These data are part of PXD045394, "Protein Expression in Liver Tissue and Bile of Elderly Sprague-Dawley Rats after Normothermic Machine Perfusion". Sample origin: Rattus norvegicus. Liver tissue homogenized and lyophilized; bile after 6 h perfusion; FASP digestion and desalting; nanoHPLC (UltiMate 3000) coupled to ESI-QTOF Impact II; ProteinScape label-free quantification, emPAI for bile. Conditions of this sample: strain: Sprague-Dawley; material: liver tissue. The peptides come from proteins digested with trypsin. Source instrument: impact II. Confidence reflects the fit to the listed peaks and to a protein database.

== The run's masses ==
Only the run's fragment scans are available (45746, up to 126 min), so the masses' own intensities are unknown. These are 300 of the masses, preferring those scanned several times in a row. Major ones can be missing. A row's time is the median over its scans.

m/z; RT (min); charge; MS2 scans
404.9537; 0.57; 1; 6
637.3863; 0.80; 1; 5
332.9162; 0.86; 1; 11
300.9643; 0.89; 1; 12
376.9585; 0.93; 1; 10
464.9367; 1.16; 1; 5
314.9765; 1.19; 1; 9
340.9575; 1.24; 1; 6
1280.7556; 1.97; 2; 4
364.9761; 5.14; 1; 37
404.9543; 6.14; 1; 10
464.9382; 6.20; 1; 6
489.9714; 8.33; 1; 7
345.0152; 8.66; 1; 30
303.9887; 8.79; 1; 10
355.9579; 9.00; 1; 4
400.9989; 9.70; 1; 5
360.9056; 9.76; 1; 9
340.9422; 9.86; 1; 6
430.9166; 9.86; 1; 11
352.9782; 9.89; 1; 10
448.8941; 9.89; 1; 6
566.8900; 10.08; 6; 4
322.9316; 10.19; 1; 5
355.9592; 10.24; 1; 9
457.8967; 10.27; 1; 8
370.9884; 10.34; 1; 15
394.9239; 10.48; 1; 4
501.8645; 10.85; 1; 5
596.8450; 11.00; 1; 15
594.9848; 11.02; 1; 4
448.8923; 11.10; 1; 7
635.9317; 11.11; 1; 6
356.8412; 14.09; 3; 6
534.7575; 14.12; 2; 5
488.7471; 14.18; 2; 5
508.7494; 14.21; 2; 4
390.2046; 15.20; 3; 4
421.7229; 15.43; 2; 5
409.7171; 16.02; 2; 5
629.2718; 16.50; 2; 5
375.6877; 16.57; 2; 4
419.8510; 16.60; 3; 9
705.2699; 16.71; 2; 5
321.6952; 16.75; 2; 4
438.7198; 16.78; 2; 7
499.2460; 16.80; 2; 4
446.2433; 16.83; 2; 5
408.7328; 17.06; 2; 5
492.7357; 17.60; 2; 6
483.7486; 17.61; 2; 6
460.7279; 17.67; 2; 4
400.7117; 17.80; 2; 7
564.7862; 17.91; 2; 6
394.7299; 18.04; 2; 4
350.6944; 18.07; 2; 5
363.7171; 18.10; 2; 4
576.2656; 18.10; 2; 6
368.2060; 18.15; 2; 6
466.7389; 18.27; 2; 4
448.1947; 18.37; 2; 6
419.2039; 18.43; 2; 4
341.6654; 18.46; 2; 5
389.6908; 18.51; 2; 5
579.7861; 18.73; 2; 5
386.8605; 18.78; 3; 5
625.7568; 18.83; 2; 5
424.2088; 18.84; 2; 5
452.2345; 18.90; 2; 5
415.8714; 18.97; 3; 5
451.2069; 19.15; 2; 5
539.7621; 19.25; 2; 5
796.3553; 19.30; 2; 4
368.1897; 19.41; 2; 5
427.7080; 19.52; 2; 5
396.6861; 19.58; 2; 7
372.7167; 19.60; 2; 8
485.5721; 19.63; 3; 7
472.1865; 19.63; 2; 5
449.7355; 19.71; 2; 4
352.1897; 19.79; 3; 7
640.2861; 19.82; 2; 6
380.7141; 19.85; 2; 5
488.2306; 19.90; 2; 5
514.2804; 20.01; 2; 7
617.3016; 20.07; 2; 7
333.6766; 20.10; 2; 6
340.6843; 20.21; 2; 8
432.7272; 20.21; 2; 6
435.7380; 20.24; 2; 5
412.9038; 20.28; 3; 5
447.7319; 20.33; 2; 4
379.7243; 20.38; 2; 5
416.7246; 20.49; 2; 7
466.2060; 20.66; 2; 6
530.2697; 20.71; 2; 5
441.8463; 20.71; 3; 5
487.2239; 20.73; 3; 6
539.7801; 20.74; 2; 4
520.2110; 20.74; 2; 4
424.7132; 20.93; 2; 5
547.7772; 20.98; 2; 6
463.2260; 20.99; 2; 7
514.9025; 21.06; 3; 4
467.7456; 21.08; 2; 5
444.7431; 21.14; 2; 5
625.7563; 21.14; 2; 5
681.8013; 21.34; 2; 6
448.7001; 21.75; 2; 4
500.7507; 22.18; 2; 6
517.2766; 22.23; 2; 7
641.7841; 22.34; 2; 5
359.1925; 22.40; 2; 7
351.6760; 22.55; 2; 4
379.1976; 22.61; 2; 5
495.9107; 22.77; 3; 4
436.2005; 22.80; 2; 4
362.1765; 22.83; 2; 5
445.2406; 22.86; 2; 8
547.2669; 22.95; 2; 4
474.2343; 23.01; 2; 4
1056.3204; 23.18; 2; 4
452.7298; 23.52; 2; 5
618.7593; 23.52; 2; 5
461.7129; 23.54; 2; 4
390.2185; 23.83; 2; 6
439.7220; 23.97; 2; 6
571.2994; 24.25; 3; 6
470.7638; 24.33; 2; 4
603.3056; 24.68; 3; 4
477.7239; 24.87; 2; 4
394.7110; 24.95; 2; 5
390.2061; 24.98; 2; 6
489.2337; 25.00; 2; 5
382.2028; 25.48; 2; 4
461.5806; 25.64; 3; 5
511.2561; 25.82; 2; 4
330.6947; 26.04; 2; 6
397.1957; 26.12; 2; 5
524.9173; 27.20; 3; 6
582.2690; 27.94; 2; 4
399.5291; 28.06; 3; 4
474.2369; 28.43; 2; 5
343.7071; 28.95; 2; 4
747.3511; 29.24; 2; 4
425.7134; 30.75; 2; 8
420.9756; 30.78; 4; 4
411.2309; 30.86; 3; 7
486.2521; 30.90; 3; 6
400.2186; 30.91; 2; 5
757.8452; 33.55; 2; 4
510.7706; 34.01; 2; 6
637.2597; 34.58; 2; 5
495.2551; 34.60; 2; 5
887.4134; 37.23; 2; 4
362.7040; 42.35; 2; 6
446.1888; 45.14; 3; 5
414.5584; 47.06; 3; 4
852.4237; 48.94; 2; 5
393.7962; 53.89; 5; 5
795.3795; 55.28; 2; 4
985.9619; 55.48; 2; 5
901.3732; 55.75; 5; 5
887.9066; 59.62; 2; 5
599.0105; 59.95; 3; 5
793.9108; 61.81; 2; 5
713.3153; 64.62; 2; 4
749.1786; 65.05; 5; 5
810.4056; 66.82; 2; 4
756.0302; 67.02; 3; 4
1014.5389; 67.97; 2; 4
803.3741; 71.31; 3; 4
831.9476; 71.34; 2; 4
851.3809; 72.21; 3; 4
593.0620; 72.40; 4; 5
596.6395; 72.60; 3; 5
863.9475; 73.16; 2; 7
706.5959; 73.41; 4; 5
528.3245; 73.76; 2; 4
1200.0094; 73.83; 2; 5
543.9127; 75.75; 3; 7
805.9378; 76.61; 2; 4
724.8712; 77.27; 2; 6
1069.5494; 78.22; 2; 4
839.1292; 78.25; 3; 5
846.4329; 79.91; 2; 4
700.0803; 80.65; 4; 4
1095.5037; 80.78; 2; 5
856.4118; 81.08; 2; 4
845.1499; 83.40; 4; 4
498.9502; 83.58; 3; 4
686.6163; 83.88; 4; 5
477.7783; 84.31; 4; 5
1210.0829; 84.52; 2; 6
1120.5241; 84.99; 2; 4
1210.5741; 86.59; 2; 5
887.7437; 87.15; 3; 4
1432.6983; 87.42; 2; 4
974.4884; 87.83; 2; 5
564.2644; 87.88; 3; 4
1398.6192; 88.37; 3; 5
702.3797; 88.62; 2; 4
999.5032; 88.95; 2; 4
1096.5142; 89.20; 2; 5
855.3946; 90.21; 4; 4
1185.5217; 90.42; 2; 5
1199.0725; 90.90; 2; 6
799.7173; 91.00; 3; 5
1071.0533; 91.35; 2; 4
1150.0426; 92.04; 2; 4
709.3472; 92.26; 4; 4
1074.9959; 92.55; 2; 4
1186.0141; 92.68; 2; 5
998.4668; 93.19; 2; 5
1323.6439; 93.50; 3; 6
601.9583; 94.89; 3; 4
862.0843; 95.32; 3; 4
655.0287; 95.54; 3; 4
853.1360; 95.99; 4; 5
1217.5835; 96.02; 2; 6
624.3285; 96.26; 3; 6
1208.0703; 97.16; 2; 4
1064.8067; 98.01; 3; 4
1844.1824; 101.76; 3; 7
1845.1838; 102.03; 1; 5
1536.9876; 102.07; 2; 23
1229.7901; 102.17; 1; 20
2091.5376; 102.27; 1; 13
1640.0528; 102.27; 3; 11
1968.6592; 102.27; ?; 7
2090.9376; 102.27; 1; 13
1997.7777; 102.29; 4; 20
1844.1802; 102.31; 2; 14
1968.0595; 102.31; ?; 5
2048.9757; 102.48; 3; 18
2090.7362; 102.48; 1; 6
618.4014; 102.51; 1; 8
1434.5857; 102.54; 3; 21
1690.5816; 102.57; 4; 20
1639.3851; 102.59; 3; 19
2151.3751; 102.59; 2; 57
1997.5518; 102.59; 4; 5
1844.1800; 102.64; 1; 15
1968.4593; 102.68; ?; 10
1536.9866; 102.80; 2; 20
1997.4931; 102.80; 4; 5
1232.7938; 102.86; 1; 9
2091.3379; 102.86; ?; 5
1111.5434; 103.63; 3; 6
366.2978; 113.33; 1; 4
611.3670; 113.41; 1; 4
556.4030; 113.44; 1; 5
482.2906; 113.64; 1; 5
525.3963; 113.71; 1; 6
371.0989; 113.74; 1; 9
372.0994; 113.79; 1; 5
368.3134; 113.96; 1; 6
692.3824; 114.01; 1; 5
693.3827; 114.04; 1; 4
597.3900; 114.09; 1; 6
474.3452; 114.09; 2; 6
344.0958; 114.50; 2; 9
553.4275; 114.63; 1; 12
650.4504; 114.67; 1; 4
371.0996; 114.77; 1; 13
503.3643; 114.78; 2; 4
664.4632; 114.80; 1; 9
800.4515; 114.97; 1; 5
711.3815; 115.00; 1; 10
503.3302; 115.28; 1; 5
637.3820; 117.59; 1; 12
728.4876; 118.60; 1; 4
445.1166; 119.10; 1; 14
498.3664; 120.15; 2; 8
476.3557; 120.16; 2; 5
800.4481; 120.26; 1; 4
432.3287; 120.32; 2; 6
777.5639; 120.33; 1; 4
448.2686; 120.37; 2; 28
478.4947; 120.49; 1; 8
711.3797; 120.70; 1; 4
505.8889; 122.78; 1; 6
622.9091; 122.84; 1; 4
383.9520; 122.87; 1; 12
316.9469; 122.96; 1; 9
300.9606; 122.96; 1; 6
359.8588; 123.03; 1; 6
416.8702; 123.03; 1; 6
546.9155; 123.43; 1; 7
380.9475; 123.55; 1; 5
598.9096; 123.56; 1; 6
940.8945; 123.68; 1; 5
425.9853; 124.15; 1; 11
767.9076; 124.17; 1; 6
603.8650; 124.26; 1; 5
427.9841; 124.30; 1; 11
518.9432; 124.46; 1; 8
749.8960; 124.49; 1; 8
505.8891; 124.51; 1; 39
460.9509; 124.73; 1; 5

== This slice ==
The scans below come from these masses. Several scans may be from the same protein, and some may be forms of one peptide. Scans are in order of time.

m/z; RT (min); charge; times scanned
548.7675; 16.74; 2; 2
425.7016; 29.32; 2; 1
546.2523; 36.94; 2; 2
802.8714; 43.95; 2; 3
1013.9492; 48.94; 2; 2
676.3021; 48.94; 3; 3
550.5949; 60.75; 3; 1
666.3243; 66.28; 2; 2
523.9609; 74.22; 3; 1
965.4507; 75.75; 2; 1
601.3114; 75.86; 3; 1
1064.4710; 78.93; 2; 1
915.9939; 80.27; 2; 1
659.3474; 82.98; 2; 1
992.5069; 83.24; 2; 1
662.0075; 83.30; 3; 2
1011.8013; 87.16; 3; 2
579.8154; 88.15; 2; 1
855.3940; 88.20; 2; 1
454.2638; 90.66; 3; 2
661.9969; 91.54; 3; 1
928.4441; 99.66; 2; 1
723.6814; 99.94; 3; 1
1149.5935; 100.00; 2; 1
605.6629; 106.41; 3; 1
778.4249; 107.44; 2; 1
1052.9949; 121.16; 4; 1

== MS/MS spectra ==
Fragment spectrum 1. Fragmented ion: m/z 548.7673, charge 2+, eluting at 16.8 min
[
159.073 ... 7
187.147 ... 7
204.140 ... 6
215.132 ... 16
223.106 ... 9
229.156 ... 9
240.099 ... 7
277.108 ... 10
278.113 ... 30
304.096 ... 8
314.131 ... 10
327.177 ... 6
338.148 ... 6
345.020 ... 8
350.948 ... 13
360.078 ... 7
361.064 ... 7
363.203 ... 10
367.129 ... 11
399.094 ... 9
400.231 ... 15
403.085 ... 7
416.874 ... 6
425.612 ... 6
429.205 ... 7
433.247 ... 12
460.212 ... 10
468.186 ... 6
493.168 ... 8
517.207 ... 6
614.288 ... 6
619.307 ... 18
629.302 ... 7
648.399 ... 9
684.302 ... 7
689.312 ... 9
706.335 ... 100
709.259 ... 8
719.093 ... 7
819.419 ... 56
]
Interpretation: GGYISGEQTGK
Confidence: highly likely, 90%
Close rivals: none
Protein: Peroxisomal acyl-coenzyme A oxidase 3 (Acox3, Q63448)
Fragment ions:
619.307	y_6
706.335	y_7
819.419	y_8
278.113	b_3
689.312	y_7-17

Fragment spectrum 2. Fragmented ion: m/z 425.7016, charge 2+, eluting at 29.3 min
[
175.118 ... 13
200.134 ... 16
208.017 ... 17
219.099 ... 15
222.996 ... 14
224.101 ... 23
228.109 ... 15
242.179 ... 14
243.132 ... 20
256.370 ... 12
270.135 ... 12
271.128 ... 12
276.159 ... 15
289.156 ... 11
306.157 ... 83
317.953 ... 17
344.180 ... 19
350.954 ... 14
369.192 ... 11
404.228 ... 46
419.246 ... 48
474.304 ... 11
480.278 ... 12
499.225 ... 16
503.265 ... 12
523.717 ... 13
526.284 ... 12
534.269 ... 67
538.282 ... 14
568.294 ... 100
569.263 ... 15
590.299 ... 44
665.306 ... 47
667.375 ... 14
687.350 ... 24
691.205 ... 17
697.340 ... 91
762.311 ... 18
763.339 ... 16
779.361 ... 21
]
Interpretation: ANMDLMR
Confidence: highly likely, 90%
Close rivals: none
Protein: Cytosol aminopeptidase (Lap3, Q68FS4)
Fragment ions:
175.118	y_1
306.157	y_2
419.246	y_3
534.269	y_4
665.306	y_5
779.361	y_6

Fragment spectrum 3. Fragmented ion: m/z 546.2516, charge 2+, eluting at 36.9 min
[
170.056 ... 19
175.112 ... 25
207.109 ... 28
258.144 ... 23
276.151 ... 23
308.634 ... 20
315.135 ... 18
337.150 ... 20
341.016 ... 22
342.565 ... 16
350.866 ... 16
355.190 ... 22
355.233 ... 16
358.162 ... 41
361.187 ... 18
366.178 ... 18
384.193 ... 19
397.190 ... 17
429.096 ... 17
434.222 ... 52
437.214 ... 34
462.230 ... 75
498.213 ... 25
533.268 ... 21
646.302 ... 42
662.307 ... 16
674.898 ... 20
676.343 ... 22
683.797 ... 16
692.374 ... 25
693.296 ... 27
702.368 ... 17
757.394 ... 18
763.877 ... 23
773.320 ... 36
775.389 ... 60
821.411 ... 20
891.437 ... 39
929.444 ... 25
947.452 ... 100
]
Interpretation: GSGDLEAWEK
Confidence: almost certain, 99%
Close rivals: none
Protein: Cytosol aminopeptidase (Lap3, Q68FS4)
Fragment ions:
276.151	y_2
462.230	y_3
533.268	y_4
662.307	y_5
775.389	y_6
258.144	y_2-18

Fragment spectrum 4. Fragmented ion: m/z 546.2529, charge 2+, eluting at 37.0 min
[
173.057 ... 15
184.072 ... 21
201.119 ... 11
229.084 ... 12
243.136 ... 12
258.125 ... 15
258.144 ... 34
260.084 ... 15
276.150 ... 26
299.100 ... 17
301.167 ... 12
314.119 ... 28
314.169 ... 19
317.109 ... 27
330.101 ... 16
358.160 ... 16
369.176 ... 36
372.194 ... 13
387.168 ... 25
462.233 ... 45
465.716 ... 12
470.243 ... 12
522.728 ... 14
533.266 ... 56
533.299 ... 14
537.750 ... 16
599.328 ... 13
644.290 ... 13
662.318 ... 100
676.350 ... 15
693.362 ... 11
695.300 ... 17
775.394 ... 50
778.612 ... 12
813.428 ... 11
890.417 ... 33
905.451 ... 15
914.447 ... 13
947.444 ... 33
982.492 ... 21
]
The same precursor as scan 3 and at about the same time. Recurring here: that scan's y_2, y_3, y_4, y_5 and y_6.
Interpretation: GSGDLEAWEK
Confidence: almost certain, 99%
Close rivals: none
Protein: Cytosol aminopeptidase (Lap3, Q68FS4)
Fragment ions:
276.150	y_2
462.233	y_3
533.266	y_4
662.318	y_5
775.394	y_6
890.417	y_7
947.444	y_8
317.109	b_4
258.144	y_2-18
465.716	y_8-17^2
184.072	b_3-18
299.100	b_4-18
537.750	precursor-17^2
258.125	internal AW
314.169	internal LEA
358.160	internal DLE

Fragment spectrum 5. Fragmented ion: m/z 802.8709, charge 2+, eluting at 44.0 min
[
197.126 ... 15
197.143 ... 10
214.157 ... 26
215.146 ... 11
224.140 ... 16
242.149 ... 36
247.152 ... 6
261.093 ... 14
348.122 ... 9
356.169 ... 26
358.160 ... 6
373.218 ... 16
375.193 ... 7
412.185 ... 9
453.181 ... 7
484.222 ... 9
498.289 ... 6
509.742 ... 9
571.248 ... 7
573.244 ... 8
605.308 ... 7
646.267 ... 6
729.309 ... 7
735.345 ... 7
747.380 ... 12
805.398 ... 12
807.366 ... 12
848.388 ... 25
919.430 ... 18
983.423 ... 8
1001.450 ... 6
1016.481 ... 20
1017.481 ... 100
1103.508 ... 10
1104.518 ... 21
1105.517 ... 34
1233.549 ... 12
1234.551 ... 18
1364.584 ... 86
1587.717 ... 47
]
Interpretation: QLMESPANEMTPTR
Confidence: almost certain, 99%
Close rivals: none
Protein: Cytosol aminopeptidase (Lap3, Q68FS4)
Fragment ions:
373.218	y_3
605.308	y_5
848.388	y_7
919.430	y_8
1016.481	y_9
1103.508	y_10
242.149	b_2
224.140	b_2-18
484.222	b_4-18
571.248	b_5-18
983.423	b_9-17
214.157	a_2
348.122	internal MES
412.185	internal PANE

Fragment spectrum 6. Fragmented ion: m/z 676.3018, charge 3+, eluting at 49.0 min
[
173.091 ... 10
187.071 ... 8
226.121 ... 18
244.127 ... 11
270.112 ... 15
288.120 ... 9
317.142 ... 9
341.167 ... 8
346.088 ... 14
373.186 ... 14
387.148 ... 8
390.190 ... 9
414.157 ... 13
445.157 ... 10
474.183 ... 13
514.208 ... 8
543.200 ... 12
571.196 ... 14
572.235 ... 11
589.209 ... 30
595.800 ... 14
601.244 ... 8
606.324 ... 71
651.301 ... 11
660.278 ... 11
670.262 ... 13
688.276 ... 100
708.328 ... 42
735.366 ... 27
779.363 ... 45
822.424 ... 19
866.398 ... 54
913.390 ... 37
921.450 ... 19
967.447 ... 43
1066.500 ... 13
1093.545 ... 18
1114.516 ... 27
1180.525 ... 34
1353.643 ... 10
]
Interpretation: DKDDDVPQFTSAGENFNK
Confidence: almost certain, 99%
Close rivals: none
Protein: Cytosol aminopeptidase (Lap3, Q68FS4)
Fragment ions:
651.301	y_5
708.328	y_6
779.363	y_7
390.190	y_7^2
866.398	y_8
967.447	y_9
1114.516	y_10
244.127	b_2
474.183	b_4
589.209	b_5
688.276	b_6
913.390	b_8
226.121	b_2-18
571.196	b_5-18
670.262	b_6-18
660.278	a_6
187.071	internal GE
317.142	internal TSAG
346.088	internal DDD
373.186	internal PQF
445.157	internal DDDV

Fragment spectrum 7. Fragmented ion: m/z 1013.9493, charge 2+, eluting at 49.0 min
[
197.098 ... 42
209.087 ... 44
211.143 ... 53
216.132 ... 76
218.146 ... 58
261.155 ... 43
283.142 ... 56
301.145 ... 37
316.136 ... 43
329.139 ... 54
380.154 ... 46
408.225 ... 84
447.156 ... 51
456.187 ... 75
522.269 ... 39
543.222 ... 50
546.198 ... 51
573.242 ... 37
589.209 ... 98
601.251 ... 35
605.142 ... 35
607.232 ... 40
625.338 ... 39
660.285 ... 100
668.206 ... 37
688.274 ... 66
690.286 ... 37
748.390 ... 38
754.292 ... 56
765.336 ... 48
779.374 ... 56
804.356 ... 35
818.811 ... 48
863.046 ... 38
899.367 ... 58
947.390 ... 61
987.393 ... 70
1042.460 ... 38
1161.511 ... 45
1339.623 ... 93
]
The same neutral mass as scan 6, at another charge and at about the same time. The peaks in common include that scan's b_5, b_6 and y_7.
Interpretation: DKDDDVPQFTSAGENFNK
Confidence: highly likely, 90%
Close rivals: none
Protein: Cytosol aminopeptidase (Lap3, Q68FS4)
Fragment ions:
261.155	y_2
408.225	y_3
522.269	y_4
779.374	y_7
1339.623	y_12
589.209	b_5
688.274	b_6
1161.511	b_10
660.285	b_12^2
1042.460	b_9-18
216.132	a_2

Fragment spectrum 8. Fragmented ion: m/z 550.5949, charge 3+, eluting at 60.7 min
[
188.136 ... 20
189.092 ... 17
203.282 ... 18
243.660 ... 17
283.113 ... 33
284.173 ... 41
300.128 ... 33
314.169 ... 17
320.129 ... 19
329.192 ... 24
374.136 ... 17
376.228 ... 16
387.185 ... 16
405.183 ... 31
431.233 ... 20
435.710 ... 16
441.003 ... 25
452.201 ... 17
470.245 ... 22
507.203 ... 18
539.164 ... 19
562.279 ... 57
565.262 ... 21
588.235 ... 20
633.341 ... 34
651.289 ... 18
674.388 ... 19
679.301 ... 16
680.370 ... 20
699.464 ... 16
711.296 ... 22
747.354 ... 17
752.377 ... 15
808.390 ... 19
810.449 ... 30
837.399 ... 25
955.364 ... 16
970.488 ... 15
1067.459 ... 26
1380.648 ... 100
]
Interpretation: LGQNGLDN(+0.98)GFAMFHK
Confidence: more likely than not, 75%
Close rivals: none
Protein: Peroxisomal acyl-coenzyme A oxidase 3 (Acox3, Q63448), if the peptide is right
Fragment ions:
284.173	y_2
431.233	y_3
562.279	y_4
837.399	y_7
1067.459	y_9

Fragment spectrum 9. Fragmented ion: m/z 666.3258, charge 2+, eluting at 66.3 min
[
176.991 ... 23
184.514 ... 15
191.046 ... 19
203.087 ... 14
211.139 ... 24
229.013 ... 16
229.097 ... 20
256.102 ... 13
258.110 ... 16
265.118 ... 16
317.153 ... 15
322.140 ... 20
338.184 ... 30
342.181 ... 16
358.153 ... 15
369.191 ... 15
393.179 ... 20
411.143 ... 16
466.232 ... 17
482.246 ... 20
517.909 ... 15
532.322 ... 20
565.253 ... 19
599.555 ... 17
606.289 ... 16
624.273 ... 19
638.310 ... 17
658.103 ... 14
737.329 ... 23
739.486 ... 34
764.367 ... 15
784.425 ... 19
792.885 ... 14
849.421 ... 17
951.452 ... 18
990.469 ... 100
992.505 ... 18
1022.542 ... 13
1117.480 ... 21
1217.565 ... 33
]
Interpretation: LPMPGVMVGDMGK
Confidence: about even, 60%
Close rivals: none
Protein: Peroxisomal acyl-coenzyme A oxidase 3 (Acox3, Q63448), if the peptide is right
Fragment ions:
606.289	y_6
737.329	y_7
990.469	y_10
342.181	b_3

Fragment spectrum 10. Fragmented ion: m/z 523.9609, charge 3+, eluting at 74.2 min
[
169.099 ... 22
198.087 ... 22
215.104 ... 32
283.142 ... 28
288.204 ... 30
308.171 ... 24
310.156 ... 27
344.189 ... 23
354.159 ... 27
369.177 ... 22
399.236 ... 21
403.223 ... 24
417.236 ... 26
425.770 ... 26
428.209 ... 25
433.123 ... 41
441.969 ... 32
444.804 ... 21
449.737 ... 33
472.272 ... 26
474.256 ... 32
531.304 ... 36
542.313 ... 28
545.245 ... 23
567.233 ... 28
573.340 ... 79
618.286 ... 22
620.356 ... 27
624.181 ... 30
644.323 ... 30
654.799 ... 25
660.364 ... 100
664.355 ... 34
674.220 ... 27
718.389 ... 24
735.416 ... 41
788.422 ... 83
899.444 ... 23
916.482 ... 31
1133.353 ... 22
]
Interpretation: LWAAVLQQSGVLER
Confidence: highly likely, 90%
Close rivals: none
Protein: Peroxisomal acyl-coenzyme A oxidase 3 (Acox3, Q63448)
Fragment ions:
573.340	y_5
660.364	y_6
788.422	y_7
916.482	y_8
399.236	y_3-18
899.444	y_8-17
449.737	y_8-18^2

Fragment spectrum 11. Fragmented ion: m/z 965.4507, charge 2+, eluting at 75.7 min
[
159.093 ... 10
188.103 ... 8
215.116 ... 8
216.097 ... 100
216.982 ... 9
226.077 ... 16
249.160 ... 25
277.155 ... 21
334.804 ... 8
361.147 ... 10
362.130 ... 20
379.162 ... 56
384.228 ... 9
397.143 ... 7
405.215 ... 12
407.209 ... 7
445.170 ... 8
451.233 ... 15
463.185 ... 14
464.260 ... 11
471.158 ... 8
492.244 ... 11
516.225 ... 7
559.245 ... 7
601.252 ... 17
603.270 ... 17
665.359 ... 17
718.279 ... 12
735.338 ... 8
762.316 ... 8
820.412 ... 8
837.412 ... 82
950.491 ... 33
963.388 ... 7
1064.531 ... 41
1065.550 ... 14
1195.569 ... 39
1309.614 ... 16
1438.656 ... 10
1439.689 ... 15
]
Interpretation: SQYLENMNIGDTIEFR
Confidence: almost certain, 99%
Close rivals: none
Protein: NADH-cytochrome b5 reductase 3 (Cyb5r3, P20070)
Fragment ions:
451.233	y_3
665.359	y_5
837.412	y_7
950.491	y_8
1064.531	y_9
1195.569	y_10
1309.614	y_11
1438.656	y_12
216.097	b_2
379.162	b_3
492.244	b_4
735.338	b_6
361.147	b_3-18
362.130	b_3-17
603.270	b_5-18
963.388	b_8-17
188.103	a_2
249.160	internal YL-28
277.155	internal YL
405.215	internal QYL

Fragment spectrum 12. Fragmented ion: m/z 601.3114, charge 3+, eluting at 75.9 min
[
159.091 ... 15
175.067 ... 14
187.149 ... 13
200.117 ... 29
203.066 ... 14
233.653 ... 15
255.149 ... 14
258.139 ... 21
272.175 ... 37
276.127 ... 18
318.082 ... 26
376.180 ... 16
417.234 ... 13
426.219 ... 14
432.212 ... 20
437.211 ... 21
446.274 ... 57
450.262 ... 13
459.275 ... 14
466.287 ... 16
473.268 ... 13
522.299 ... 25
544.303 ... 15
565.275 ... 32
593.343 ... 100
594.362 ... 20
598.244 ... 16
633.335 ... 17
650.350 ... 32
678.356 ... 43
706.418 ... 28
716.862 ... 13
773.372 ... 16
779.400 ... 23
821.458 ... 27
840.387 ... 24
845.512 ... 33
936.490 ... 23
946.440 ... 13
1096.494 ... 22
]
Interpretation: GALEHGITSDDIFWLK
Confidence: highly likely, 90%
Close rivals: none
Protein: Thioredoxin reductase 2, mitochondrial (Txnrd2, Q9Z0J5)
Fragment ions:
446.274	y_3
593.343	y_4
706.418	y_5
821.458	y_6
936.490	y_7
565.275	b_6
678.356	b_7
779.400	b_8
1096.494	b_11
437.211	internal LEHG
159.091	immonium W

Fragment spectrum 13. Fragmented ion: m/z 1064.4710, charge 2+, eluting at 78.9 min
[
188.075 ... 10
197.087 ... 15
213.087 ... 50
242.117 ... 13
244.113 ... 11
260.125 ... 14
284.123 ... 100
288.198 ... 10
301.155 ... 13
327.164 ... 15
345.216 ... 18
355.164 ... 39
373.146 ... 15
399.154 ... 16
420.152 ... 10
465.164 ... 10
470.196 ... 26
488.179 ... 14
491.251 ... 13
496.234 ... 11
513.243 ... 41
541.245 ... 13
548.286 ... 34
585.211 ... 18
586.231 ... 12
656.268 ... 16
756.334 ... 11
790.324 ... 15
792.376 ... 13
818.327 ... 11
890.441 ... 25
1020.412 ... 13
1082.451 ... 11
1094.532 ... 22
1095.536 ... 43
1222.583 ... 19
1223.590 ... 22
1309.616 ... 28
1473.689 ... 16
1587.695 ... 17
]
Interpretation: APDAWDYSQGFVNEEMIR
Confidence: almost certain, 99%
Close rivals: none
Protein: NADH-cytochrome b5 reductase 3 (Cyb5r3, P20070)
Fragment ions:
288.198	y_2
548.286	y_4
890.441	y_7
1094.532	y_9
1222.583	y_10
1309.616	y_11
1587.695	y_13
284.123	b_3
355.164	b_4
541.245	b_5
656.268	b_6
327.164	a_4
513.243	a_5
488.179	internal DAWD
1223.590	y_10 isotope

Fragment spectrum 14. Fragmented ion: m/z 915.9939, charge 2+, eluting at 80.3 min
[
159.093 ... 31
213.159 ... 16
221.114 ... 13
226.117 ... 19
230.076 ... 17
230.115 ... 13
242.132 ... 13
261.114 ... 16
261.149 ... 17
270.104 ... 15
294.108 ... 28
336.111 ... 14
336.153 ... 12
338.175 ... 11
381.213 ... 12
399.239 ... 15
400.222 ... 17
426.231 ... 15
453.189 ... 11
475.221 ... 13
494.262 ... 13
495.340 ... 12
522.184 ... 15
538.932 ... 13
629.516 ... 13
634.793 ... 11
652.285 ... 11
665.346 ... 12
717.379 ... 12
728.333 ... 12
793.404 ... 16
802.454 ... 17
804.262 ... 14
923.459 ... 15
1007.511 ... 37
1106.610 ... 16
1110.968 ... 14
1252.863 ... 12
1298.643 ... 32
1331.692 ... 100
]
Interpretation: VLWTPQVLSNGVQFSR
Confidence: highly likely, 90%
Close rivals: none
Protein: Galactose mutarotase (Galm, Q66HG4)
Fragment ions:
1007.511	y_9
1106.610	y_10
1331.692	y_12
213.159	b_2
399.239	b_3
426.231	internal TPQV
159.093	immonium W

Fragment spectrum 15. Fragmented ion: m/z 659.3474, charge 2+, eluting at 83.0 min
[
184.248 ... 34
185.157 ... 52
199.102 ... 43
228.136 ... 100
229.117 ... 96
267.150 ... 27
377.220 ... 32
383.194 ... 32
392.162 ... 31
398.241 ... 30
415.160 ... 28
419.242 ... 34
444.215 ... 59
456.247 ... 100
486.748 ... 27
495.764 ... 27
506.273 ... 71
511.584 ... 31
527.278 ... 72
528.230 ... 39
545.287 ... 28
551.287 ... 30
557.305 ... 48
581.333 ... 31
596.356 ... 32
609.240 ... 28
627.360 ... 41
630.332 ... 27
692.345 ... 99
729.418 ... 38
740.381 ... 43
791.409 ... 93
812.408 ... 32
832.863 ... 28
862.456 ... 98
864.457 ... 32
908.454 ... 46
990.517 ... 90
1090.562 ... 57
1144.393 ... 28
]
Interpretation: DIVQAVWSPFR
Confidence: almost certain, 99%
Close rivals: none
Protein: Vitamin K-dependent gamma-carboxylase (Ggcx, O88496)
Fragment ions:
419.242	y_3
506.273	y_4
692.345	y_5
791.409	y_6
862.456	y_7
990.517	y_8
495.764	y_8^2
545.287	y_9^2
229.117	b_2
456.247	b_4
527.278	b_5
486.748	y_8-18^2
228.136	internal VQ
398.241	internal VQAV

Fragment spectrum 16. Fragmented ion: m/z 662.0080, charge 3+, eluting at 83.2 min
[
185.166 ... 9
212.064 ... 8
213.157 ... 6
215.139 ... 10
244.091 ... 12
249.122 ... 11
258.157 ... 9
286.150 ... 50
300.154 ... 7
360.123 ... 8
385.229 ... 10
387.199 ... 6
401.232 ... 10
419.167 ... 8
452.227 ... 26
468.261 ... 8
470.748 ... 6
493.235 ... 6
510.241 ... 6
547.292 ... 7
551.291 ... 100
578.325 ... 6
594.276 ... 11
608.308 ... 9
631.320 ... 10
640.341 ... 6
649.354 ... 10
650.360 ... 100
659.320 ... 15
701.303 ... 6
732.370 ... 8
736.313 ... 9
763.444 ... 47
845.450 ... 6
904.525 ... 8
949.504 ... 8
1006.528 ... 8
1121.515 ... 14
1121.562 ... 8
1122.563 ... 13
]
Interpretation: VWVTYTLDGGELVVNYR
Confidence: almost certain, 99%
Close rivals: none
Protein: Galactose mutarotase (Galm, Q66HG4)
Fragment ions:
452.227	y_3
551.291	y_4
650.360	y_5
763.444	y_6
949.504	y_8
1006.528	y_9
1121.562	y_10
286.150	b_2
385.229	b_3
468.261	b_4-18
631.320	b_5-18
732.370	b_6-18
845.450	b_7-18
258.157	a_2
185.166	internal LV-28
213.157	internal LV
215.139	internal TL
244.091	internal GGE
300.154	internal GEL
387.199	internal WVT

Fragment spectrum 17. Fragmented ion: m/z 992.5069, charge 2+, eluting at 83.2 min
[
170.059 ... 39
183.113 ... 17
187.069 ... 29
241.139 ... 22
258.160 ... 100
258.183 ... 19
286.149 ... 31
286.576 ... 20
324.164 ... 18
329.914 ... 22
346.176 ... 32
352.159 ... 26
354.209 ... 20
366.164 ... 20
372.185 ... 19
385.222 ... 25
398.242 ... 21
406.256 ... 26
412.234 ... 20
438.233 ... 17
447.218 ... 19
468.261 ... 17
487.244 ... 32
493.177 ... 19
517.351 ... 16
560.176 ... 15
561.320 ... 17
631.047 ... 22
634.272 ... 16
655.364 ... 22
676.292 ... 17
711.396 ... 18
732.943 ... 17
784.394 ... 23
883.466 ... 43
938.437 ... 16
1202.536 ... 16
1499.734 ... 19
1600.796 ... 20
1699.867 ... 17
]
Interpretation: VWVTYTLDGGELVVNYR
Confidence: about even, 60%
Close rivals: none
Protein: Galactose mutarotase (Galm, Q66HG4), if the peptide is right
Fragment ions:
385.222	b_3
468.261	b_4-18
258.160	a_2

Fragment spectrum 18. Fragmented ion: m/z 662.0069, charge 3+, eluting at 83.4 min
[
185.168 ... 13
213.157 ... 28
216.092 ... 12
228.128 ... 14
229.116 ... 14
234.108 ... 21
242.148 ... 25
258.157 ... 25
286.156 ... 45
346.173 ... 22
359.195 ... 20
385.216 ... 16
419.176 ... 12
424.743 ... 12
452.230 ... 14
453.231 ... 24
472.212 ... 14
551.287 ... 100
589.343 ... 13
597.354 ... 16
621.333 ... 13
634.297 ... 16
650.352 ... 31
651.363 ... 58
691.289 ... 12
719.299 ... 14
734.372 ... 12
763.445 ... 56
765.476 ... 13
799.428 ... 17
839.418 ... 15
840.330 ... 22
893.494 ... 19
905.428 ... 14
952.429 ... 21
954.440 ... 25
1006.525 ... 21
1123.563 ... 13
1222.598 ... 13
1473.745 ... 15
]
Same precursor as scan 16 and at about the same time. The peaks in common include scan 16's b_2, y_3, y_4, y_5, y_6 and y_9.
Interpretation: VWVTYTLDGGELVVNYR
Confidence: highly likely, 90%
Close rivals: none
Protein: Galactose mutarotase (Galm, Q66HG4)
Fragment ions:
452.230	y_3
551.287	y_4
650.352	y_5
763.445	y_6
1006.525	y_9
286.156	b_2
258.157	a_2

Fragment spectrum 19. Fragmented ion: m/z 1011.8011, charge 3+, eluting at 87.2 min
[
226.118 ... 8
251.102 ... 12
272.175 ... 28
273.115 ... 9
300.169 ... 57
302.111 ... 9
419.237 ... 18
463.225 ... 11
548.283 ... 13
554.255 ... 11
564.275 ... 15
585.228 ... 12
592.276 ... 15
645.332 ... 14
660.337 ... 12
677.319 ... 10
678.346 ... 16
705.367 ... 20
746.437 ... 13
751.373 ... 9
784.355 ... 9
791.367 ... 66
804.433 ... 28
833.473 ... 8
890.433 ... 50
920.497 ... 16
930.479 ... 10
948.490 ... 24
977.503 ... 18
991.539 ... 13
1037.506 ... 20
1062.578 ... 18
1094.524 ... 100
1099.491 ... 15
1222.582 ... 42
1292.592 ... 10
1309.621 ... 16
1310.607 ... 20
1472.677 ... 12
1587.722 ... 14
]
Against scan 13, the neutral mass is about 905.45 Da heavier. Recurring here: scan 13's y_4, y_7, y_9, y_10 and y_11.
Interpretation: LWYTVDKAPDAWDYSQGFVNEEMIR
Confidence: almost certain, 99%
Close rivals: none
Protein: NADH-cytochrome b5 reductase 3 (Cyb5r3, P20070)
Fragment ions:
419.237	y_3
548.283	y_4
677.319	y_5
791.367	y_6
890.433	y_7
1037.506	y_8
1094.524	y_9
1222.582	y_10
1309.621	y_11
1472.677	y_12
300.169	b_2
564.275	b_4
977.503	b_8
1292.592	y_11-17
645.332	b_5-18
272.175	a_2
251.102	internal YS
302.111	internal WD
585.228	internal PDAWD

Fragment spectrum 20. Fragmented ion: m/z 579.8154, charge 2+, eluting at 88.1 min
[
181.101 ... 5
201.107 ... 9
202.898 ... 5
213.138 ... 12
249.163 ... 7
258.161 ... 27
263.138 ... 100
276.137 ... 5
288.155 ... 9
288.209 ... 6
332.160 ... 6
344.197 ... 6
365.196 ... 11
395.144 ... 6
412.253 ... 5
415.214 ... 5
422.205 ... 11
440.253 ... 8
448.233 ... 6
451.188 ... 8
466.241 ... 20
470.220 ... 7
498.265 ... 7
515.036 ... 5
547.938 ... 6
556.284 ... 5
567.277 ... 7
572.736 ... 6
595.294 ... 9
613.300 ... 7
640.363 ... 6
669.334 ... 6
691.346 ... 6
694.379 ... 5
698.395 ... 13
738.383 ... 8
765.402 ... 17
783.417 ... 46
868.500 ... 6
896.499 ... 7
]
Interpretation: AGVHTFLGIPF
Confidence: almost certain, 99%
Close rivals: none
Protein: Acylcarnitine hydrolase (Ces2c, O70631)
Fragment ions:
263.138	y_2
365.196	b_4
466.241	b_5
613.300	b_6
783.417	b_8
896.499	b_9
448.233	b_5-18
595.294	b_6-18
765.402	b_8-18
868.500	a_9

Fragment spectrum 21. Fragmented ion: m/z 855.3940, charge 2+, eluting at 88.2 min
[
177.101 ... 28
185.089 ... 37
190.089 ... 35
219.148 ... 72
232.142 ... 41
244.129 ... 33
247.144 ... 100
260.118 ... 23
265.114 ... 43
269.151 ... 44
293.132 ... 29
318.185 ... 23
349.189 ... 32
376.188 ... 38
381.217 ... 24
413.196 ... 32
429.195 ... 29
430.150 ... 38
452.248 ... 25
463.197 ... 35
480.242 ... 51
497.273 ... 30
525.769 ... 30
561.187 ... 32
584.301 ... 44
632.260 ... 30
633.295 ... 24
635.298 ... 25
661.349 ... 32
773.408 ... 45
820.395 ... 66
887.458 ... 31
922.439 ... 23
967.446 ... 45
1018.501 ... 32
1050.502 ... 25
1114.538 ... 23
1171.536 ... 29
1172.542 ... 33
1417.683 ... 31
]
Interpretation: VFEYGFFNAEDMLK
Confidence: almost certain, 99%
Close rivals: none
Protein: Peroxisomal acyl-coenzyme A oxidase 3 (Acox3, Q63448)
Fragment ions:
635.298	y_5
820.395	y_7
967.446	y_8
1114.538	y_9
1171.536	y_10
247.144	b_2
376.188	b_3
219.148	a_2
1172.542	y_10 isotope

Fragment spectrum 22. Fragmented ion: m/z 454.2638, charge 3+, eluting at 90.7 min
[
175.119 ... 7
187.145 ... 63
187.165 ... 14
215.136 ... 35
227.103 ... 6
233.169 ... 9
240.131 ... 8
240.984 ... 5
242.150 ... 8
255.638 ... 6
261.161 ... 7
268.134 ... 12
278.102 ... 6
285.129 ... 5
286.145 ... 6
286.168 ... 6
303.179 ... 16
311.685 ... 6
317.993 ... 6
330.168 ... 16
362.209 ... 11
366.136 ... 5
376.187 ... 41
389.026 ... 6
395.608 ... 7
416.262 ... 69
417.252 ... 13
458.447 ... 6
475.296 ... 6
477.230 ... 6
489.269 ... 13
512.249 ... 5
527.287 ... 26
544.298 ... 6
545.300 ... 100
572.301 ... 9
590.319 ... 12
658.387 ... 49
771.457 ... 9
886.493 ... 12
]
Interpretation: TIFLDLIELQR
Confidence: almost certain, 99%
Close rivals: none
Protein: Peroxisomal acyl-coenzyme A oxidase 3 (Acox3, Q63448)
Fragment ions:
175.119	y_1
303.179	y_2
416.262	y_3
545.300	y_4
658.387	y_5
886.493	y_7
215.136	b_2
362.209	b_3
475.296	b_4
590.319	b_5
286.145	y_2-17
527.287	y_4-18
572.301	b_5-18
187.145	a_2
242.150	internal LQ
261.161	internal IF
376.187	internal FLD
489.269	internal IFLD

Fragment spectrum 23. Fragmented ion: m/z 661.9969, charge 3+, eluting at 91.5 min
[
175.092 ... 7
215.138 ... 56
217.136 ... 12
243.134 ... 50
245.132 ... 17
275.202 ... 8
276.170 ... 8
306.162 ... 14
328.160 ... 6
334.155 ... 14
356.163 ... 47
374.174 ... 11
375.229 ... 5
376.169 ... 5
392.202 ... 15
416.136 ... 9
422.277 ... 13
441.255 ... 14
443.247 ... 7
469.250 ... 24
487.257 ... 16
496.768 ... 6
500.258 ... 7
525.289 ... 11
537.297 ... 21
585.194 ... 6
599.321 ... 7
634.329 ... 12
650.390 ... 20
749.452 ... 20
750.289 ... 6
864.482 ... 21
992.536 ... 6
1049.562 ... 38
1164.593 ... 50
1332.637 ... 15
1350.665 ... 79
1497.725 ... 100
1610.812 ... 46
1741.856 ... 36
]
Interpretation: ELMLFWDGQDVLDFKK
Confidence: almost certain, 99%
Close rivals: none
Protein: Peroxisomal acyl-coenzyme A oxidase 3 (Acox3, Q63448)
Fragment ions:
275.202	y_2
422.277	y_3
537.297	y_4
650.390	y_5
749.452	y_6
375.229	y_6^2
864.482	y_7
992.536	y_8
496.768	y_8^2
1049.562	y_9
525.289	y_9^2
1164.593	y_10
1350.665	y_11
1497.725	y_12
1610.812	y_13
1741.856	y_14
243.134	b_2
374.174	b_3
487.257	b_4
634.329	b_5
1332.637	y_11-18
356.163	b_3-18
469.250	b_4-18
215.138	a_2
217.136	internal LM-28
245.132	internal LM
276.170	internal FK
306.162	internal FW-28
334.155	internal FW
392.202	internal MLF

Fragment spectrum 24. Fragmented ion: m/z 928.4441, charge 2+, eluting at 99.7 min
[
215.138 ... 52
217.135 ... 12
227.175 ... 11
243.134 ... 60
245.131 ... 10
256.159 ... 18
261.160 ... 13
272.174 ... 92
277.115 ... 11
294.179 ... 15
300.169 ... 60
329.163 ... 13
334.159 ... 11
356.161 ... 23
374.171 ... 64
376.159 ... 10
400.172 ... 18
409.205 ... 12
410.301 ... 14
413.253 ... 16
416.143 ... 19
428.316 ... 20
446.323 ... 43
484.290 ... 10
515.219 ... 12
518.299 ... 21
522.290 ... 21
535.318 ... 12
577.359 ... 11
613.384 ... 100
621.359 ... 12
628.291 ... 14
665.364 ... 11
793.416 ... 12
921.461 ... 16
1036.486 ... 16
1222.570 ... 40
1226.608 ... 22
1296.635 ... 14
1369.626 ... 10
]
Against scan 23, the neutral mass is about 128.10 Da lighter. Recurring here: that scan's b_2 and b_3. Shifted by that mass: that scan's y_3 to 294.179 (y_2 here), y_4 to 409.205 (y_3 here), y_5 to 522.290 (y_4 here), y_6 to 621.359 (y_5 here), y_9 to 921.461 (y_8 here).
Interpretation: ELMLFWDGQDVLDFK
Confidence: almost certain, 99%
Close rivals: none
Protein: Peroxisomal acyl-coenzyme A oxidase 3 (Acox3, Q63448)
Fragment ions:
294.179	y_2
409.205	y_3
522.290	y_4
621.359	y_5
921.461	y_8
1036.486	y_9
1222.570	y_10
1369.626	y_11
243.134	b_2
374.171	b_3
356.161	b_3-18
215.138	a_2

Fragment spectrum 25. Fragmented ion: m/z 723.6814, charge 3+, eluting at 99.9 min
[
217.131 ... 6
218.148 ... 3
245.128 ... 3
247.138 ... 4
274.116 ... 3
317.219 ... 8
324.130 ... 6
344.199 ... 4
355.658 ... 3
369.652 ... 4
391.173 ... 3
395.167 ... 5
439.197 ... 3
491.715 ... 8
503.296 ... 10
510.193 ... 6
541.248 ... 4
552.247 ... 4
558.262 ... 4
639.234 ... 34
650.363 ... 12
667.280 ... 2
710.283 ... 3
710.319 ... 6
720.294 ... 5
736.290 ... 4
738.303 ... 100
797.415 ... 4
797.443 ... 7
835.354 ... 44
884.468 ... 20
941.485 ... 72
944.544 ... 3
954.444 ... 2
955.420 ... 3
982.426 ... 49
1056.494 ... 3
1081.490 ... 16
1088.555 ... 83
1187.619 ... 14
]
Interpretation: ADHADEVPFVFGSFFWGIK
Confidence: almost certain, 99%
Close rivals: none
Protein: Acylcarnitine hydrolase (Ces2c, O70631)
Fragment ions:
317.219	y_3
503.296	y_4
650.363	y_5
884.468	y_7
941.485	y_8
1088.555	y_9
1187.619	y_10
324.130	b_3
395.167	b_4
510.193	b_5
639.234	b_6
738.303	b_7
369.652	b_7^2
835.354	b_8
982.426	b_9
491.715	b_9^2
1081.490	b_10
541.248	b_10^2
955.420	b_17^2
720.294	b_7-18
217.131	internal PF-28
245.128	internal PF
391.173	internal FWG
439.197	internal FGSF

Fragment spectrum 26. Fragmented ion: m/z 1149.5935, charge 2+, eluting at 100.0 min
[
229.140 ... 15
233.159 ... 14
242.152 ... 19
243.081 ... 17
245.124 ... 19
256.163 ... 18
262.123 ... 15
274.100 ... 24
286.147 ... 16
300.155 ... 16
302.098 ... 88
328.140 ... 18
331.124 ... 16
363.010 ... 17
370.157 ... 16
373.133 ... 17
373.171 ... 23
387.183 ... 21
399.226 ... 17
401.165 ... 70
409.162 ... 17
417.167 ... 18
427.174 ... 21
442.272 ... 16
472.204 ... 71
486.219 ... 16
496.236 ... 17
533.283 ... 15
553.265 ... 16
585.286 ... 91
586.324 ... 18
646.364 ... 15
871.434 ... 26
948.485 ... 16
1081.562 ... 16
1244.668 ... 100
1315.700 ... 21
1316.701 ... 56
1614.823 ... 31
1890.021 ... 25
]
Interpretation: DDAVALVDAIAPSDFVLGSPIGR
Confidence: highly likely, 90%
Close rivals: none
Protein: Peroxisomal acyl-coenzyme A oxidase 3 (Acox3, Q63448)
Fragment ions:
442.272	y_4
586.324	y_6
1244.668	y_12
1315.700	y_13
1614.823	y_16
302.098	b_3
401.165	b_4
472.204	b_5
585.286	b_6
274.100	a_3
373.171	a_4
256.163	internal AIA
300.155	internal DAI
399.226	internal ALVD

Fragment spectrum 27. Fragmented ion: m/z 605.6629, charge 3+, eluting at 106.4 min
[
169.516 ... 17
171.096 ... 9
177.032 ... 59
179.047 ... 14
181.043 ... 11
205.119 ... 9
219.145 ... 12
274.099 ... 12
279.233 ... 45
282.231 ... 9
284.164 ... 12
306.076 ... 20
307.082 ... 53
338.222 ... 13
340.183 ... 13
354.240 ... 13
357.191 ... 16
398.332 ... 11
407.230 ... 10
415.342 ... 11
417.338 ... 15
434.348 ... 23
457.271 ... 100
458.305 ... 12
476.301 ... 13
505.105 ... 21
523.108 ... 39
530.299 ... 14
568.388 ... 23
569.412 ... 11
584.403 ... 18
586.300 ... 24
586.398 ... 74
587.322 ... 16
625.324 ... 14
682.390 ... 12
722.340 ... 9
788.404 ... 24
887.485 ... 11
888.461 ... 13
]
Interpretation: VVLSPVWFVYSLFMK
Confidence: about even, 60%
Close rivals: none
Protein: NADH-cytochrome b5 reductase 3 (Cyb5r3, P20070), if the peptide is right
Fragment ions:
788.404	y_6
887.485	y_7

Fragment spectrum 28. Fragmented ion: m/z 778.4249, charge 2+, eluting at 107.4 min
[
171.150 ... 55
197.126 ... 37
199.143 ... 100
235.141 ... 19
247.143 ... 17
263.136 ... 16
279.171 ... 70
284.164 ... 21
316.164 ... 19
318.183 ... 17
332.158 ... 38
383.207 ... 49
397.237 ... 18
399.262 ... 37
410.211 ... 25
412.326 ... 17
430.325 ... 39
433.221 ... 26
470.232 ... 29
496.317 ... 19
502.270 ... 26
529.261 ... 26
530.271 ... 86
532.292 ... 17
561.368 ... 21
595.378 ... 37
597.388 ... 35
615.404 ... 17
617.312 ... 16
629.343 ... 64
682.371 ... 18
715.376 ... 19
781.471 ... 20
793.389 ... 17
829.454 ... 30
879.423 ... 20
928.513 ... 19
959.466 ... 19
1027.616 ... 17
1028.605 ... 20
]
Interpretation: VVLSPVWFVYSLF
Confidence: almost certain, 99%
Close rivals: none
Protein: NADH-cytochrome b5 reductase 3 (Cyb5r3, P20070)
Fragment ions:
279.171	y_2
529.261	y_4
199.143	b_2
399.262	b_4
496.317	b_5
595.378	b_6
781.471	b_7
928.513	b_8
1027.616	b_9
171.150	a_2
383.207	internal PVW
410.211	internal FVY
433.221	internal VWF
532.292	internal VWFV
629.343	internal PVWFV

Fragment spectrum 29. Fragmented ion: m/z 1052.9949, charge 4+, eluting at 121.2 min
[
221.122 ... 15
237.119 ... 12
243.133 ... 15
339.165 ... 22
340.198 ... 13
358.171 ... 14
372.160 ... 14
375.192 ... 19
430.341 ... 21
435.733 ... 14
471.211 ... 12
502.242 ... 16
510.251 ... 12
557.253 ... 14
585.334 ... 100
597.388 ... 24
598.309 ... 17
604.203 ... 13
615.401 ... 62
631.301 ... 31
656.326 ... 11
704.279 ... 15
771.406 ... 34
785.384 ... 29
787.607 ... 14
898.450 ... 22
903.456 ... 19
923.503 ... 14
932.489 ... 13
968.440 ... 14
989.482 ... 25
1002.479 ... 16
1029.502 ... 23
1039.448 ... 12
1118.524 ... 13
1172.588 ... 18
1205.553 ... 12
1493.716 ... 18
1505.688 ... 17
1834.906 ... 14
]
Interpretation: unknown

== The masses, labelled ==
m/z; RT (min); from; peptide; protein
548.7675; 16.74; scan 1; GGYISGEQTGK; Acox3
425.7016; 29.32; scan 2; ANMDLMR; Lap3
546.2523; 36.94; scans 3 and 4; GSGDLEAWEK; Lap3
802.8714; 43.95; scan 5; QLMESPANEMTPTR; Lap3
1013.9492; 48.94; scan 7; DKDDDVPQFTSAGENFNK; Lap3
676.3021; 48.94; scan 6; DKDDDVPQFTSAGENFNK; Lap3
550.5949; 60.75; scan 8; LGQNGLDN(+0.98)GFAMFHK (uncertain); Acox3, if the peptide is right
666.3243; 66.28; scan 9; LPMPGVMVGDMGK (uncertain); Acox3, if the peptide is right
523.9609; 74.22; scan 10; LWAAVLQQSGVLER; Acox3
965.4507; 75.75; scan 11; SQYLENMNIGDTIEFR; Cyb5r3
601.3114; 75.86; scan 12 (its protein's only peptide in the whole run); GALEHGITSDDIFWLK; Txnrd2 (rests on one peptide)
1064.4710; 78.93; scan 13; APDAWDYSQGFVNEEMIR; Cyb5r3
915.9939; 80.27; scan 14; VLWTPQVLSNGVQFSR; Galm
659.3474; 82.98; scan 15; DIVQAVWSPFR; Ggcx
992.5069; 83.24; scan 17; VWVTYTLDGGELVVNYR (uncertain); Galm, if the peptide is right
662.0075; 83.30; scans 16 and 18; VWVTYTLDGGELVVNYR; Galm
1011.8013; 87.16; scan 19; LWYTVDKAPDAWDYSQGFVNEEMIR; Cyb5r3
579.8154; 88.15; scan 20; AGVHTFLGIPF; Ces2c
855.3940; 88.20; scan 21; VFEYGFFNAEDMLK; Acox3
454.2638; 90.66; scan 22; TIFLDLIELQR; Acox3
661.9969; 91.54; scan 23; ELMLFWDGQDVLDFKK; Acox3
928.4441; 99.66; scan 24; ELMLFWDGQDVLDFK; Acox3
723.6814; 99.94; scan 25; ADHADEVPFVFGSFFWGIK; Ces2c
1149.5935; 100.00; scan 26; DDAVALVDAIAPSDFVLGSPIGR; Acox3
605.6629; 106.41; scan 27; VVLSPVWFVYSLFMK (uncertain); Cyb5r3, if the peptide is right
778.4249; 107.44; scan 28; VVLSPVWFVYSLF; Cyb5r3
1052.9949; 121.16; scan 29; unassigned; -

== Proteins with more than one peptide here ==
- Scans 1, 10, 21, 22, 23, 24 and 26: 7 peptides of Peroxisomal acyl-coenzyme A oxidase 3 (Acox3, Q63448). These scans cover residues 34-49, 85-98, 372-382, 610-620, 635-657 and 666-679 of its 700 residues. Scans 8 and 9 may belong here too.
- Scans 2, 3, 4, 5, 6 and 7: 4 peptides of Cytosol aminopeptidase (Lap3, Q68FS4). These scans cover residues 44-61, 179-188, 201-214 and 297-303 of its 519 residues.
- Scans 11, 13, 19 and 28: 4 peptides of NADH-cytochrome b5 reductase 3 (Cyb5r3, P20070). These scans cover residues 11-23, 128-143 and 235-259 of its 301 residues. Scan 27 may belong here too.
- Scans 14, 16 and 18: 2 peptides of Galactose mutarotase (Galm, Q66HG4). These scans cover residues 116-131 and 146-162 of its 342 residues. Scan 17 may belong here too.
- Scans 20 and 25: 2 peptides of Acylcarnitine hydrolase (Ces2c, O70631). These scans cover residues 55-65 and 457-475 of its 561 residues.